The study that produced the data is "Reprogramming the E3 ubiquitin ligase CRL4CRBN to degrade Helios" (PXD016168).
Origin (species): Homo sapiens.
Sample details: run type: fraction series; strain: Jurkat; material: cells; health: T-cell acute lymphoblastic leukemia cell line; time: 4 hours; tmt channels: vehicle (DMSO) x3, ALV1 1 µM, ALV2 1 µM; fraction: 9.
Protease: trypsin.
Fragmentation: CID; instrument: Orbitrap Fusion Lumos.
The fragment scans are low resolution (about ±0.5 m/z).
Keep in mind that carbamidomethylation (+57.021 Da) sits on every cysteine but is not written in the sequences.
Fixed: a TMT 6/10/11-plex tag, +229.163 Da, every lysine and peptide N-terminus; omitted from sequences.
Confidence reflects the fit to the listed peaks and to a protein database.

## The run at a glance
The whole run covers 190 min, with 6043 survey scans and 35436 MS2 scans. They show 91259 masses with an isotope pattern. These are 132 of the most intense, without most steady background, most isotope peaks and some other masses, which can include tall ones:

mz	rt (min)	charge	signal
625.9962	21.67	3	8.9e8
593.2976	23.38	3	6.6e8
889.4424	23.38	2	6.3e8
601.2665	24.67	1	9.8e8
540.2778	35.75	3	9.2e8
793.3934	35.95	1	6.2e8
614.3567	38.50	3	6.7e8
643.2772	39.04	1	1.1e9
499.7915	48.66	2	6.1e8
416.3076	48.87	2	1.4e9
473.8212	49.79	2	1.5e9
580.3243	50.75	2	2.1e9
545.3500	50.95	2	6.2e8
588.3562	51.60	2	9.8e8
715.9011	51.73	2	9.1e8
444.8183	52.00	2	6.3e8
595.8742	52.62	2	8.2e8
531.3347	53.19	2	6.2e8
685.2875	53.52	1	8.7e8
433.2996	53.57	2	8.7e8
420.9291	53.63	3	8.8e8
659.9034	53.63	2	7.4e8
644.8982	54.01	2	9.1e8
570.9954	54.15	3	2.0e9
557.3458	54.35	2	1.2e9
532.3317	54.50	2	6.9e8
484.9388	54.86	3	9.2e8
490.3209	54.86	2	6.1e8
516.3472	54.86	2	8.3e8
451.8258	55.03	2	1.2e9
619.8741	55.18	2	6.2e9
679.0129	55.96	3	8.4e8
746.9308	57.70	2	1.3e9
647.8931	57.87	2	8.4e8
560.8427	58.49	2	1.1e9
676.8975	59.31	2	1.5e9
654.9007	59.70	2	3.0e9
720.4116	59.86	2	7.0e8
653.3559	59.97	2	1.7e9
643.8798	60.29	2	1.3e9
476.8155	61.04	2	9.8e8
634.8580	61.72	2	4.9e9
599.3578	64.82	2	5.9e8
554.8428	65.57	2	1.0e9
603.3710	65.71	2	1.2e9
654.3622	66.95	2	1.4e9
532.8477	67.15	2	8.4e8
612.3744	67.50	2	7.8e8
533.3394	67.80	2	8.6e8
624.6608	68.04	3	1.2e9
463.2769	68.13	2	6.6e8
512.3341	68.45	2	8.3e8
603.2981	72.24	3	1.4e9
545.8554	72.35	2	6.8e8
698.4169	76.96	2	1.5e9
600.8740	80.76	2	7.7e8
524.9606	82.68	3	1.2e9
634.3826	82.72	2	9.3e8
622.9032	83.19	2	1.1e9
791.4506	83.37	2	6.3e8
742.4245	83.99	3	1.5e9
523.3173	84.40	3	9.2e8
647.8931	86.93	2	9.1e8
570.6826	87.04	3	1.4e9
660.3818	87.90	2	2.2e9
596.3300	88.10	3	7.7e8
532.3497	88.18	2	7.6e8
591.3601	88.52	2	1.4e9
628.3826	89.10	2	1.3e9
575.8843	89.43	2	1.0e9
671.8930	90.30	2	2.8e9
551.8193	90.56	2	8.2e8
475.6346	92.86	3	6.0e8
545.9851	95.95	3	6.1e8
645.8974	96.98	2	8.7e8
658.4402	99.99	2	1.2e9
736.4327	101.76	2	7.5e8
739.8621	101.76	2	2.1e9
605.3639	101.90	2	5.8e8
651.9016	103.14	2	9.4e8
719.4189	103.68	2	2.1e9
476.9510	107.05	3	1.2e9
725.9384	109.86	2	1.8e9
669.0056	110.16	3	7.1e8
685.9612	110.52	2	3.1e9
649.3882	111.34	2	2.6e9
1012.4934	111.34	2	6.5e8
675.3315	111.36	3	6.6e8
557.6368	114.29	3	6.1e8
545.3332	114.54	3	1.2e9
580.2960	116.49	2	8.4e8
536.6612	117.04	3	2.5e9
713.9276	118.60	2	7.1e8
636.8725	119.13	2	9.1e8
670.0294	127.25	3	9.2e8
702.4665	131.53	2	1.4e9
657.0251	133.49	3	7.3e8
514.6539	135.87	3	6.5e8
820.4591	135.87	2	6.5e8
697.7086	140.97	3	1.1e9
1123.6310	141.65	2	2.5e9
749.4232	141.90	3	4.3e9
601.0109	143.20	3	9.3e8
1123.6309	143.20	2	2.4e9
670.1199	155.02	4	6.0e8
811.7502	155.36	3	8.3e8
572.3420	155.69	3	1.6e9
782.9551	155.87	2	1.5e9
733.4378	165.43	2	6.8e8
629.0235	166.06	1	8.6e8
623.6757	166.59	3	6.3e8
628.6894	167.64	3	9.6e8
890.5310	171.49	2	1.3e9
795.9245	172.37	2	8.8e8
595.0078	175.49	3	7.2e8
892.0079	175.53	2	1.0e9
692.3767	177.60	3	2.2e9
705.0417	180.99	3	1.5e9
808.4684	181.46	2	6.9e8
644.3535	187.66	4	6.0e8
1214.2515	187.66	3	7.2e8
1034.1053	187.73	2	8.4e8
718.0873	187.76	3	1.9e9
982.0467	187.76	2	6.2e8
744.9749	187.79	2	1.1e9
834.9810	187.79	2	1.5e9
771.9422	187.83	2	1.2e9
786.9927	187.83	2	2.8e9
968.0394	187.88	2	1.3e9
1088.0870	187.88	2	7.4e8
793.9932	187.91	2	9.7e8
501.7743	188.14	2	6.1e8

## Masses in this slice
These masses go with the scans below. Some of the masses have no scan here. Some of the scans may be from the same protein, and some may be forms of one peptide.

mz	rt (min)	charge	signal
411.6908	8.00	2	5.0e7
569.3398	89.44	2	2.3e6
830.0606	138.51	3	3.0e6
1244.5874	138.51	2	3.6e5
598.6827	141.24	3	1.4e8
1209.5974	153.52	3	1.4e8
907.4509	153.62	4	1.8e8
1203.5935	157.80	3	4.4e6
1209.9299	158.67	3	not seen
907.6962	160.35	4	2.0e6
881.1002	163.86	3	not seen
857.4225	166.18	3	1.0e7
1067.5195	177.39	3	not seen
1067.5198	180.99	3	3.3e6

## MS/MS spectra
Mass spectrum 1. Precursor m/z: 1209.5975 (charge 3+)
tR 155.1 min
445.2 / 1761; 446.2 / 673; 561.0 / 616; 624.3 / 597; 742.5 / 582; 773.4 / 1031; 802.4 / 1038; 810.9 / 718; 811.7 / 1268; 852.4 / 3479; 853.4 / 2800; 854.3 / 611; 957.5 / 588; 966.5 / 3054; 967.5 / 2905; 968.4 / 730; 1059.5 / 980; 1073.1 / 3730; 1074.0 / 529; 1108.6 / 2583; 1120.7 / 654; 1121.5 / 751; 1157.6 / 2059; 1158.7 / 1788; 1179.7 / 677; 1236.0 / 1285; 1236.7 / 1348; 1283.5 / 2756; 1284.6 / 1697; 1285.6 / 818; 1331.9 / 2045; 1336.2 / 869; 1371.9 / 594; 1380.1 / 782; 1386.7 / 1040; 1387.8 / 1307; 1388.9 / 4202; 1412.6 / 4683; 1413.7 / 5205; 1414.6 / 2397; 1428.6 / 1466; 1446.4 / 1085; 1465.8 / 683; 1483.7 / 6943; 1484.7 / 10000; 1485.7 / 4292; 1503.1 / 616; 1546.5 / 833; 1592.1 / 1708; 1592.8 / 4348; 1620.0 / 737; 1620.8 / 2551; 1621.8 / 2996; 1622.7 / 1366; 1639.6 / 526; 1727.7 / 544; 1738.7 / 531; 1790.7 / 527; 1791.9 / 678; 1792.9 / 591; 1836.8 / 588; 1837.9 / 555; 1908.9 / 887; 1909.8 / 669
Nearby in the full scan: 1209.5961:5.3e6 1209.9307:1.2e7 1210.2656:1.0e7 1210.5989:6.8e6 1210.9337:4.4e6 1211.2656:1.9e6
First choice: CFSIDNPGYEPEVVAVHPGGDTVAIGGVDGNVR 0.99
What each peak is: y4 = 445.2 | y8 = 773.4 | y10 = 957.5 | y12 = 1157.6 | y15 = 1386.7 | y16 = 1483.7 | y16²⁺ = 742.5 | y17 = 1620.8 | y17²⁺ = 810.9 | y22²⁺ = 1059.5 | y23²⁺ = 1108.6 | b3 = 624.3 | b5 = 852.4 | b6 = 966.5 | b9 = 1283.5 | b10 = 1412.6 | b14 = 1836.8 | b21²⁺ = 1236.0 | b27²⁺ = 1484.7 | b29²⁺ = 1592.1 | y16-H2O = 1465.8 | b12-NH3 = 1621.8 | y17-NH3²⁺ or y17-H2O²⁺ = 802.4 | y4 13C = 446.2 | y12 13C = 1158.7 | b9 13C = 1284.6 | b12-NH3 13C = 1622.7 | b14 13C = 1837.9

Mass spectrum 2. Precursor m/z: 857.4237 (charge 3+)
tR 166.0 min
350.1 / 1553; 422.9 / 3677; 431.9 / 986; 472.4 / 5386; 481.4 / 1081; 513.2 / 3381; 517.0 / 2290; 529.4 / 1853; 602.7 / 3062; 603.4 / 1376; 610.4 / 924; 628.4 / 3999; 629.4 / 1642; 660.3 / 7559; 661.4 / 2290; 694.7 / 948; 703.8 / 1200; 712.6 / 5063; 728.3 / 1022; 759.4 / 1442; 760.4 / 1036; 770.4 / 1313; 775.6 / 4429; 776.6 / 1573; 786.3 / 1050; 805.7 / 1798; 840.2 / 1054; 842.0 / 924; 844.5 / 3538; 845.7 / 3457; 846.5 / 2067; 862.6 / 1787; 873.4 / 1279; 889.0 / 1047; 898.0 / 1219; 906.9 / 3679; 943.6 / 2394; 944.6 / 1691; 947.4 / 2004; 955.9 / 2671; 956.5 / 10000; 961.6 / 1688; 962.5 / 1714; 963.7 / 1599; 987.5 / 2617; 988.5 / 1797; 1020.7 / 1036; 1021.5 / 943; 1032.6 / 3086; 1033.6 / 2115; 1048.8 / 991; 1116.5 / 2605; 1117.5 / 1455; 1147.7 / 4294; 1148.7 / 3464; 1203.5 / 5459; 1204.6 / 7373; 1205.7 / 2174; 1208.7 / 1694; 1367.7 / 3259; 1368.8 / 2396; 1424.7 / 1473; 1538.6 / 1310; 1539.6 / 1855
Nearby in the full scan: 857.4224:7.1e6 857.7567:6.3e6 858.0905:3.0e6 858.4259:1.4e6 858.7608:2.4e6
First choice: VVTVFSVADGYSENNVFYGHH 0.99
What each peak is: y3 = 350.1 | y4 = 513.2 | y5 = 660.3 | y6 = 759.4 | y7 = 873.4 | y8 = 987.5 | y9 = 1116.5 | y10 = 1203.5 | y12²⁺ = 712.6 | y13 = 1538.6 | b3 = 529.4 | b4 = 628.4 | b5 = 775.6 | b6 = 862.6 | b6²⁺ = 431.9 | b7 = 961.6 | b7²⁺ = 481.4 | b8 = 1032.6 | b8²⁺ = 517.0 | b9 = 1147.7 | b10 = 1204.6 | b11 = 1367.7 | b15²⁺ = 906.9 | b16²⁺ = 955.9 | b4-H2O = 610.4 | b6-H2O = 844.5 | b7-H2O = 943.6 | b17-H2O²⁺ = 1020.7 | y10²⁺ or b10²⁺ = 602.7 | b4 13C = 629.4 | y5 13C = 661.4 | b5 13C = 776.6 | b7-H2O 13C = 944.6 | y8 13C = 988.5 | b8 13C = 1033.6 | y9 13C = 1117.5 | b9 13C = 1148.7 | b10 13C = 1205.7 | b11 13C = 1368.8

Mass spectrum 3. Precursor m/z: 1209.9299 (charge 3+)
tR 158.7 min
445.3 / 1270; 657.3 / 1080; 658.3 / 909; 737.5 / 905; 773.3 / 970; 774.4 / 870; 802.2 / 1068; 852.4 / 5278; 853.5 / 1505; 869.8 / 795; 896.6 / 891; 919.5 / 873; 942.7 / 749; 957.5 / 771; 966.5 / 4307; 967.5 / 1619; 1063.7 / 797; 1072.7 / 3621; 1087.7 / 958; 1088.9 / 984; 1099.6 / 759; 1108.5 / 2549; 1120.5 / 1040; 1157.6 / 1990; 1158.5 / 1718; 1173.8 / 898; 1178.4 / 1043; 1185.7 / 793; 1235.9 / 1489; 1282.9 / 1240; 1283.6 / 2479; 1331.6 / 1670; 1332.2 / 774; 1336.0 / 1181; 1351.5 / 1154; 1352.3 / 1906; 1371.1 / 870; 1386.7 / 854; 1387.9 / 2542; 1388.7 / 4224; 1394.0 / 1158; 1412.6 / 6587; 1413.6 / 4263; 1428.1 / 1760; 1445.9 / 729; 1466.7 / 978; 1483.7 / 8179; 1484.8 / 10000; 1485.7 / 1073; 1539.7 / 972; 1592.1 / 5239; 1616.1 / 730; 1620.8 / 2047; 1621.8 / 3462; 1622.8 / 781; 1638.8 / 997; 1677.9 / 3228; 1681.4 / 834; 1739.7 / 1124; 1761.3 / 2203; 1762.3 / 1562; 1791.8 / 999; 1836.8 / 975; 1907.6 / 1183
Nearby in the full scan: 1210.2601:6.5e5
First choice: no reliable match

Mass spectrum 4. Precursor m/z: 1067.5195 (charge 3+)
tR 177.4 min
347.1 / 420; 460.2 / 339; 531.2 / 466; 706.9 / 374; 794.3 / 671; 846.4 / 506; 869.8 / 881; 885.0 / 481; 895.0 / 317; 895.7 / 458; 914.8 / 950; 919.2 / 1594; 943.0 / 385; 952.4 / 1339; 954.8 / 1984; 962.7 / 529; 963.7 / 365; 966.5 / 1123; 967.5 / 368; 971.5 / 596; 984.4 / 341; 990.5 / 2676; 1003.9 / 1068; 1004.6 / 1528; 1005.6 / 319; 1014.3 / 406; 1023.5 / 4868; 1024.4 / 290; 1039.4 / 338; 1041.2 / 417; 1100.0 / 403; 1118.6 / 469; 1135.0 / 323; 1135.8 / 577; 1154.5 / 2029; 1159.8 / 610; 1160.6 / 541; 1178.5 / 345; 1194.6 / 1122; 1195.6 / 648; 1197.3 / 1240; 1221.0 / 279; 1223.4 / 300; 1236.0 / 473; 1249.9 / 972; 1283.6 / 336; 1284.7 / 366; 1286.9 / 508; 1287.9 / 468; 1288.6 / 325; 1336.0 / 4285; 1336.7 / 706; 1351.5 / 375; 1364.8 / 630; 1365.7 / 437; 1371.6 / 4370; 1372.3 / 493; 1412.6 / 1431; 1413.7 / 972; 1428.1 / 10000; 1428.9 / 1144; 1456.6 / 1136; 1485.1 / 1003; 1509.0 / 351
Compared with scan 1, the neutral mass is about 426.23 Da lighter. Shared peaks include that scan's b6, b9, b10 and b27²⁺. Shifted by that mass, divided by the ion's charge: scan 1's y8 to 347.1 (y4 here), y10 to 531.2 (y6 here), y17 to 1194.6 (y13 here), y23²⁺ to 895.0 (y19²⁺ here).
First choice: CFSIDNPGYEPEVVAVHPGGDTVAIGGVD 0.90
What each peak is: y4 = 347.1 | y5 = 460.2 | y6 = 531.2 | y13 = 1194.6 | y15 = 1364.8 | y19²⁺ = 895.0 | y21²⁺ = 1041.2 | b6 = 966.5 | b9 = 1283.6 | b10 = 1412.6 | b13²⁺ = 869.8 | b14²⁺ = 919.2 | b15²⁺ = 954.8 | b16²⁺ = 1003.9 | b23²⁺ = 1336.0 | b24²⁺ = 1371.6 | b25²⁺ = 1428.1 | b26²⁺ = 1456.6 | b27²⁺ = 1485.1 | b6 13C = 967.5 | y13 13C = 1195.6 | y15 13C = 1365.7 | b10 13C = 1413.7

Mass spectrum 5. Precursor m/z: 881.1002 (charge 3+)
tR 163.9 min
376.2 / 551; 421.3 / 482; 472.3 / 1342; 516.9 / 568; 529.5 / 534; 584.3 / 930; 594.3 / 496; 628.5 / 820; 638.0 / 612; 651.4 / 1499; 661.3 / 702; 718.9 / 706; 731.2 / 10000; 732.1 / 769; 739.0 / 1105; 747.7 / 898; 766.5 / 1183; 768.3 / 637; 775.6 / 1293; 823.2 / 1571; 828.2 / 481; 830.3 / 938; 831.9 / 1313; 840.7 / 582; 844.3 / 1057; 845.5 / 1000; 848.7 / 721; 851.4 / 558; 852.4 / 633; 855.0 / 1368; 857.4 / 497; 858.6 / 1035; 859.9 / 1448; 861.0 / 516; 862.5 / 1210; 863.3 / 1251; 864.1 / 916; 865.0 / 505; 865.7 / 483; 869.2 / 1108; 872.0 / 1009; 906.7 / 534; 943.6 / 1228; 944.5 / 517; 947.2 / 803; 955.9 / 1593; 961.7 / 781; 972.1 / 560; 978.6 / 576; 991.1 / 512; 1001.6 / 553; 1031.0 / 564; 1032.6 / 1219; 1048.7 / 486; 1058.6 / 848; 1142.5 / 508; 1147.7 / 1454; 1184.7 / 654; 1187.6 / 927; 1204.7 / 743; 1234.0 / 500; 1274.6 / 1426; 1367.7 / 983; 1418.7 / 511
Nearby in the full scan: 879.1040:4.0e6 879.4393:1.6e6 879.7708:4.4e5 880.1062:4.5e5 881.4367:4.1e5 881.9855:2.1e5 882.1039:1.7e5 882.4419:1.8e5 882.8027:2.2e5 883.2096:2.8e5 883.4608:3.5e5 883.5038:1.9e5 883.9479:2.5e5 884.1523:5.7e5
Against scan 2, the neutral mass is about 71.03 Da heavier. Recurring here: that scan's b6, b7, b8, b9, b10, b11, b15²⁺ and b16²⁺. Moved by the same mass: that scan's y3 to 421.3 (y4 here), y4 to 584.3 (y5 here), y5 to 731.2 (y6 here), y6 to 830.3 (y7 here), y8 to 1058.6 (y9 here).
First choice: VVTVFSVADGYSENNVFYGHHA 0.99
What each peak is: y4 = 421.3 | y5 = 584.3 | y6 = 731.2 | y7 = 830.3 | y9 = 1058.6 | y10 = 1187.6 | y11 = 1274.6 | y11²⁺ = 638.0 | y13²⁺ = 747.7 | b3 = 529.5 | b4 = 628.5 | b5 = 775.6 | b6 = 862.5 | b7 = 961.7 | b8 = 1032.6 | b9 = 1147.7 | b10 = 1204.7 | b11 = 1367.7 | b15²⁺ = 906.7 | b16²⁺ = 955.9 | y15-H2O²⁺ = 831.9 | b7-H2O = 943.6 | b16-H2O²⁺ = 947.2 | y20³⁺ or y13-H2O²⁺ = 739.0 | y6 13C = 732.1

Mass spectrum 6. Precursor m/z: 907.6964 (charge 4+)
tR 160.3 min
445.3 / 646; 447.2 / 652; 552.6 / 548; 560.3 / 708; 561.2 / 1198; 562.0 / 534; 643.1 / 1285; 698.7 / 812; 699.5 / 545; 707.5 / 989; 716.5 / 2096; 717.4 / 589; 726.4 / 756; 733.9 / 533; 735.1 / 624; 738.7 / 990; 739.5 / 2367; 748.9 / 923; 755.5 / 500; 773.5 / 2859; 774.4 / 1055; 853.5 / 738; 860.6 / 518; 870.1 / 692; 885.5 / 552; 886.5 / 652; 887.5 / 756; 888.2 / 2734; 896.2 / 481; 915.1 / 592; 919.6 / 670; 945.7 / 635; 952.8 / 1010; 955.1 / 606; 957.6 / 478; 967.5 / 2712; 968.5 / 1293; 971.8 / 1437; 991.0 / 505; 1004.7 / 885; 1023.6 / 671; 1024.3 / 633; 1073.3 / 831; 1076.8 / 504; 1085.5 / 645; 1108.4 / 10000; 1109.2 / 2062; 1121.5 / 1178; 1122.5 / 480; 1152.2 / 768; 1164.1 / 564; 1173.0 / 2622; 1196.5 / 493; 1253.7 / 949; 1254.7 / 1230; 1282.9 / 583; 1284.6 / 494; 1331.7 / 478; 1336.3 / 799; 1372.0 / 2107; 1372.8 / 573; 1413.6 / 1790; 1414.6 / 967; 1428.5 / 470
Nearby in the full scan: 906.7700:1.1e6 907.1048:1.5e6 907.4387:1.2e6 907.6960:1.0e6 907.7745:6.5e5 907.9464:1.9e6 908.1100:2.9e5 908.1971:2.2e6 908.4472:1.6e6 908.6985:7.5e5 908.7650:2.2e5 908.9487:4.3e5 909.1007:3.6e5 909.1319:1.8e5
Against scan 1, this peptide measures about 0.99 Da heavier. The peaks in common include that scan's y4, y8, y10 and y23²⁺.
First choice: CFSIDN[Deamidated]PGYEPEVVAVHPGGDTVAIGGVDGNVR 0.60
What each peak is: y4 = 445.3 | y5 = 560.3 | y7 = 716.5 | y8 = 773.5 | y9 = 886.5 | y10 = 957.6 | y18²⁺ = 860.6 | y19²⁺ = 896.2 | y20²⁺ = 945.7 | y23²⁺ = 1108.4 | y23³⁺ = 739.5 | y24²⁺ = 1173.0 | y26²⁺ = 1282.9 | y27³⁺ = 888.2 | b6 = 967.5 | b9 = 1284.6 | b10 = 1413.6 | b10²⁺ = 707.5 | b16²⁺ = 1004.7 | b17²⁺ = 1073.3 | b23²⁺ = 1336.3 | b24²⁺ = 1372.0 | b25²⁺ = 1428.5 | y8-H2O = 755.5 | b8 or b18²⁺ = 1121.5 | y7 13C = 717.4 | y8 13C = 774.4 | b6 13C = 968.5 | b10 13C = 1414.6

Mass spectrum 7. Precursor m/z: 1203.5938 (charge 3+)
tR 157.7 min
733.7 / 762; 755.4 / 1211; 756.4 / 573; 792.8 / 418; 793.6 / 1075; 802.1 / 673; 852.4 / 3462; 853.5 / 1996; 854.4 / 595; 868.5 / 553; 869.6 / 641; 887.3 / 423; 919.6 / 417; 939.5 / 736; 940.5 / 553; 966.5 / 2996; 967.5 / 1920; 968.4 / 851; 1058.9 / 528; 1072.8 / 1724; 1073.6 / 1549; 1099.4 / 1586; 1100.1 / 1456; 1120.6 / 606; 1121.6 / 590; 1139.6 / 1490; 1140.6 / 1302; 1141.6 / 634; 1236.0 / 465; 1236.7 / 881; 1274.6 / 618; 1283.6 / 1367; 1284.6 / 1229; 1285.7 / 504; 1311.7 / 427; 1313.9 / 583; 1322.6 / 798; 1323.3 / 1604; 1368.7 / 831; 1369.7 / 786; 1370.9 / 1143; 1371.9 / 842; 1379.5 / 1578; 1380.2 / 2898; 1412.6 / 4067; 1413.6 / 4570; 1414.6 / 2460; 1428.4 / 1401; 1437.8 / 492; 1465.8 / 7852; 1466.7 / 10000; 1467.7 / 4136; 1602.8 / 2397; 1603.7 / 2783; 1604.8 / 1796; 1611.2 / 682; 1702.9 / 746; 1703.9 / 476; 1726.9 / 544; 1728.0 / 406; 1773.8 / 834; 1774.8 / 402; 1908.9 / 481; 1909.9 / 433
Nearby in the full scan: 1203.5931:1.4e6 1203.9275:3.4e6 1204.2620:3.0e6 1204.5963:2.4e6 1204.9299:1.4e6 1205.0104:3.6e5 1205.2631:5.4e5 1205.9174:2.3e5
Relative to scan 1, the neutral mass is about 18.01 Da lighter. The peaks in common include that scan's b5, b6, b9 and b10. Shifted by that mass: that scan's y8 to 755.4, y10 to 939.5, y12 to 1139.6, y15 to 1368.7, y16 to 1465.8.
First choice: CFSIDNPGYEPEVVAVHPGGDTVAIGGVD[Dehydrated]GNVR 0.75
What each peak is: y8 = 755.4 | y9 = 868.5 | y10 = 939.5 | y12 = 1139.6 | y14 = 1311.7 | y15 = 1368.7 | y16 = 1465.8 | y17²⁺ = 802.1 | y23²⁺ = 1099.4 | y27²⁺ = 1322.6 | y28²⁺ = 1379.5 | b5 = 852.4 | b6 = 966.5 | b8 = 1120.6 | b9 = 1283.6 | b10 = 1412.6 | b17²⁺ = 1072.8 | b30²⁺ = 1611.2 | y8 13C = 756.4 | b5 13C = 853.5 | y10 13C = 940.5 | b6 13C = 967.5 | y12 13C = 1140.6 | b9 13C = 1284.6 | y15 13C = 1369.7

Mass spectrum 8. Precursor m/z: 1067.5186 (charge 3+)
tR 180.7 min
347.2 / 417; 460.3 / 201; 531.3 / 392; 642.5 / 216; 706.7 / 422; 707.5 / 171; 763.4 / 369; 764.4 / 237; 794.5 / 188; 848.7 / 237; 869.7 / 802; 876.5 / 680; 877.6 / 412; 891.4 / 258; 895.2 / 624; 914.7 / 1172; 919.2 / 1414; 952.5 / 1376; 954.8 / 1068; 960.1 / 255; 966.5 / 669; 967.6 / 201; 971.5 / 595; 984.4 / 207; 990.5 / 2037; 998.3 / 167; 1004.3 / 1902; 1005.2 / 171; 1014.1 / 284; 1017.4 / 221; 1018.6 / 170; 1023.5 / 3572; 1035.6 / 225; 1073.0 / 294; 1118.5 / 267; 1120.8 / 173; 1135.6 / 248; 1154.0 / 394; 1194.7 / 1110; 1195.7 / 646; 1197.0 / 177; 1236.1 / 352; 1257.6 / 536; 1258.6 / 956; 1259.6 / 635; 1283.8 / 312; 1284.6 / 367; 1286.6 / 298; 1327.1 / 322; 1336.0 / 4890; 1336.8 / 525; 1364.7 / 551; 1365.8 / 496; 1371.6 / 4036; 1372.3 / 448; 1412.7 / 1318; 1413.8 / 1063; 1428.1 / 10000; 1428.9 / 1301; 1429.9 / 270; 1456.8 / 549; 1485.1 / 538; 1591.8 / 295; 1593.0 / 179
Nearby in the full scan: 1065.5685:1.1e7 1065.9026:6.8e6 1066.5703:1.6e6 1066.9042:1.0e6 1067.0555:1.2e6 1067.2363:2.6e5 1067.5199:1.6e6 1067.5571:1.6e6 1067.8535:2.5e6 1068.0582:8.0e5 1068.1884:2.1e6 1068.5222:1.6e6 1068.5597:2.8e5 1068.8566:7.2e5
Same precursor as scan 4, but 3 min later. Shared peaks include scan 4's b24²⁺, b25²⁺, y4, y5, y6, y13, y15 and y19²⁺.
First choice: CFSIDNPGYEPEVVAVHPGGDTVAIGGVD 0.90
What each peak is: y4 = 347.2 | y5 = 460.3 | y6 = 531.3 | y13 = 1194.7 | y15 = 1364.7 | y19²⁺ = 895.2 | b6 = 966.5 | b9 = 1283.8 | b10 = 1412.7 | b13²⁺ = 869.7 | b14²⁺ = 919.2 | b15²⁺ = 954.8 | b16²⁺ = 1004.3 | b23²⁺ = 1336.0 | b24²⁺ = 1371.6 | b25²⁺ = 1428.1 | b6 13C = 967.6 | y13 13C = 1195.7 | y15 13C = 1365.8 | b10 13C = 1413.8

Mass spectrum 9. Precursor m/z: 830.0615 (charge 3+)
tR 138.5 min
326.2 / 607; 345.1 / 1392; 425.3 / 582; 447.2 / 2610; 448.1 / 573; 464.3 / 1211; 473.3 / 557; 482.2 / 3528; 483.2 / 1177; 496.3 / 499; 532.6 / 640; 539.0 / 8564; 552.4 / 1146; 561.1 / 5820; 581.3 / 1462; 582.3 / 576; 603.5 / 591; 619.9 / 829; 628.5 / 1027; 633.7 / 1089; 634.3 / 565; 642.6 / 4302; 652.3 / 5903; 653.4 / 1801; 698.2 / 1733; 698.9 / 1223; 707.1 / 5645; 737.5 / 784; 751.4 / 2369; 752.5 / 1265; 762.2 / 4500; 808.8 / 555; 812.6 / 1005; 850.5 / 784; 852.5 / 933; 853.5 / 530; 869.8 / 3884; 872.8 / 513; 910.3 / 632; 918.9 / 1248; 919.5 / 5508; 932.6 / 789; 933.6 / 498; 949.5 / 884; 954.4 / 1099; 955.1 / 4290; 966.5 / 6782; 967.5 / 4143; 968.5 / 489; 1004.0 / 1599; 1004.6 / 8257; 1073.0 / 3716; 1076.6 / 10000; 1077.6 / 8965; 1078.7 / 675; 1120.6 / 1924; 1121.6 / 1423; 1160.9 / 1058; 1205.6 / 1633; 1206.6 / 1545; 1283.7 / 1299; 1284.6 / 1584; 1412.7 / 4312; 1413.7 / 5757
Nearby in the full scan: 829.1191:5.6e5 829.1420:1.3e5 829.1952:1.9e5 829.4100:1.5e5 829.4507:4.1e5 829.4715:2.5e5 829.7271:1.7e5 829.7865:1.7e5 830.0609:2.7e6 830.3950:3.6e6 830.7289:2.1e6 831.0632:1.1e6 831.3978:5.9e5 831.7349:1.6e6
Relative to scan 8, this peptide measures about 712.37 Da lighter. The peaks in common include scan 8's b6, b9, b10, b13²⁺, b14²⁺, b15²⁺ and b16²⁺. Shifted by that mass, divided by the ion's charge: scan 8's y13 to 482.2 (y5 here), y15 to 652.3 (y7 here), y19²⁺ to 539.0 (y11²⁺ here).
First choice: CFSIDNPGYEPEVVAVHPGGD 0.99
What each peak is: y4 = 345.1 | y5 = 482.2 | y6 = 581.3 | y7 = 652.3 | y8 = 751.4 | y9 = 850.5 | y11 = 1076.6 | y11²⁺ = 539.0 | y12 = 1205.6 | y12²⁺ = 603.5 | y15²⁺ = 762.2 | b4 = 737.5 | b5 = 852.5 | b6 = 966.5 | b8 = 1120.6 | b9 = 1283.7 | b10 = 1412.7 | b10²⁺ = 707.1 | b13²⁺ = 869.8 | b14²⁺ = 918.9 | b15²⁺ = 954.4 | b16²⁺ = 1004.0 | y5-H2O = 464.3 | y7-H2O = 634.3 | b6-NH3 = 949.5 | y5 13C = 483.2 | y6 13C = 582.3 | y7 13C = 653.4 | y8 13C = 752.5 | b5 13C = 853.5 | b6 13C = 967.5 | b8 13C = 1121.6 | y12 13C = 1206.6

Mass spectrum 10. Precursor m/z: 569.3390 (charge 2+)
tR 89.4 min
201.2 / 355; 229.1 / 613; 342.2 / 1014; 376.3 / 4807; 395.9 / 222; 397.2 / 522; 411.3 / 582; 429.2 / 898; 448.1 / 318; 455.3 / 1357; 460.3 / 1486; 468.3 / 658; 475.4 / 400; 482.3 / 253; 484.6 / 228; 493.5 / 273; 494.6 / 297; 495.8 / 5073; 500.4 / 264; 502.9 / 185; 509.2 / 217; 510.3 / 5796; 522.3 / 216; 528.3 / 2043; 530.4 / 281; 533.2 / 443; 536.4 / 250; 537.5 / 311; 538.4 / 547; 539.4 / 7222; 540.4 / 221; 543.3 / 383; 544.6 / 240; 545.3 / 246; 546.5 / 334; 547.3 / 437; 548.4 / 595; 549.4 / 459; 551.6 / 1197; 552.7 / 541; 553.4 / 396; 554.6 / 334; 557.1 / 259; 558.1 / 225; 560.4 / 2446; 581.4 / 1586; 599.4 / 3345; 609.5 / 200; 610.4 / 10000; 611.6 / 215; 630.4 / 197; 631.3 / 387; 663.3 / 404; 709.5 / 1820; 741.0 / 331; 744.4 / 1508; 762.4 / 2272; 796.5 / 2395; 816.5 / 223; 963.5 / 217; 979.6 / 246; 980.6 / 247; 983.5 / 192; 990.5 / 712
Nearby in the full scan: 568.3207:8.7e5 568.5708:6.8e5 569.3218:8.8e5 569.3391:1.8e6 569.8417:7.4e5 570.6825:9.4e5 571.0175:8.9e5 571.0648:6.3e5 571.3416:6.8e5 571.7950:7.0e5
First choice: LAGGAQHVR 0.35
What each peak is: y3 = 411.3 | y4 = 539.4 | y5 = 610.4 | b4 = 528.3 | b5 = 599.4 | b8 = 963.5 | y4-NH3 = 522.3 | b4-H2O = 510.3 | b5-H2O = 581.4 | b6-H2O = 709.5 | a4 = 500.4 | parent-H2O²⁺ = 560.4 | y4 13C = 540.4 | y5 13C = 611.6

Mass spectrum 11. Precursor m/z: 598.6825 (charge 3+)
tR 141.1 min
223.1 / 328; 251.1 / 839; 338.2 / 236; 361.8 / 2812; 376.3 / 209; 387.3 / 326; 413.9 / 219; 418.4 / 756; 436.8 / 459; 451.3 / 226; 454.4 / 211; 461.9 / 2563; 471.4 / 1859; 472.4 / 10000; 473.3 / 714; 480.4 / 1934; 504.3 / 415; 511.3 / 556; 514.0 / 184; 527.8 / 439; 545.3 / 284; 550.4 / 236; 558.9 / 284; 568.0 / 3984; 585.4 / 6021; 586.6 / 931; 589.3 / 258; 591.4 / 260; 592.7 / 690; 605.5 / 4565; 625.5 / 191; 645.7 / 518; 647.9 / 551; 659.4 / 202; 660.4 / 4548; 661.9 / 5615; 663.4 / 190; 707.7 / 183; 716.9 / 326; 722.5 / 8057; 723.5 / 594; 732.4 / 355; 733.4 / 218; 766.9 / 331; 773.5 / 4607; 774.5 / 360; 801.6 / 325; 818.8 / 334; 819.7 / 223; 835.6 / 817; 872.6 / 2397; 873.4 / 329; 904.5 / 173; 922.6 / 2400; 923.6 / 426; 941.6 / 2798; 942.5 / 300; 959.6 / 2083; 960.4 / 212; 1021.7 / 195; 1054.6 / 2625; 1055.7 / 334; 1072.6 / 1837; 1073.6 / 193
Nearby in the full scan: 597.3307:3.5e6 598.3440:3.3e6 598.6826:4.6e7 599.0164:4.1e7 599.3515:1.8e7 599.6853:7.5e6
First choice: VSEDLVSIHLPLSR 0.99
What each peak is: y4 = 472.4 | y5 = 585.4 | y6 = 722.5 | y6²⁺ = 361.8 | y7 = 835.6 | y7²⁺ = 418.4 | y8 = 922.6 | y8²⁺ = 461.9 | y9 = 1021.7 | y9²⁺ = 511.3 | y10²⁺ = 568.0 | b3 = 545.3 | b4 = 660.4 | b5 = 773.5 | b6 = 872.6 | b7 = 959.6 | b7²⁺ = 480.4 | b8 = 1072.6 | b9²⁺ = 605.5 | b10²⁺ = 661.9 | b12²⁺ = 766.9 | b7-H2O = 941.6 | b7-H2O²⁺ = 471.4 | b8-H2O = 1054.6 | b8-H2O²⁺ = 527.8 | y4 13C = 473.3 | y5 13C = 586.6 | y6 13C = 723.5 | b5 13C = 774.5 | b6 13C = 873.4 | y8 13C = 923.6 | b7-H2O 13C = 942.5 | b7 13C = 960.4 | b8-H2O 13C = 1055.7 | b8 13C = 1073.6

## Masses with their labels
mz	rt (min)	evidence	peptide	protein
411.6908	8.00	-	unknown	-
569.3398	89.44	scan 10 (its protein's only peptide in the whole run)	LAGGAQHVR (only a guess)	WWTR1, if the peptide is right (rests on one peptide)
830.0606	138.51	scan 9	CFSIDNPGYEPEVVAVHPGGD	WDR1
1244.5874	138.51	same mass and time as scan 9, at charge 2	CFSIDNPGYEPEVVAVHPGGD	WDR1
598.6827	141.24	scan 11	VSEDLVSIHLPLSR	UBR1
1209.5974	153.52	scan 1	CFSIDNPGYEPEVVAVHPGGDTVAIGGVDGNVR	WDR1
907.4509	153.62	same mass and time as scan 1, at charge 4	CFSIDNPGYEPEVVAVHPGGDTVAIGGVDGNVR	WDR1
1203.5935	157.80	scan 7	CFSIDNPGYEPEVVAVHPGGDTVAIGGVD[Dehydrated]GNVR (uncertain)	WDR1, if the peptide is right
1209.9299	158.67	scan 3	unknown	-
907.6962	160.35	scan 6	CFSIDN[Deamidated]PGYEPEVVAVHPGGDTVAIGGVDGNVR (uncertain)	WDR1, if the peptide is right
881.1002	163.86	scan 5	VVTVFSVADGYSENNVFYGHHA	WDR1
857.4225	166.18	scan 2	VVTVFSVADGYSENNVFYGHH	WDR1
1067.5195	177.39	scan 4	CFSIDNPGYEPEVVAVHPGGDTVAIGGVD	WDR1
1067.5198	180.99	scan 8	CFSIDNPGYEPEVVAVHPGGDTVAIGGVD	WDR1

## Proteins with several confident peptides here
- Scans 1, 2, 4, 5, 8 and 9: 5 peptides of WD repeat-containing protein 1 (WDR1, O75083). These scans cover residues 438-470 and 512-533 of its 606 residues. Scans 6 and 7 may belong here too.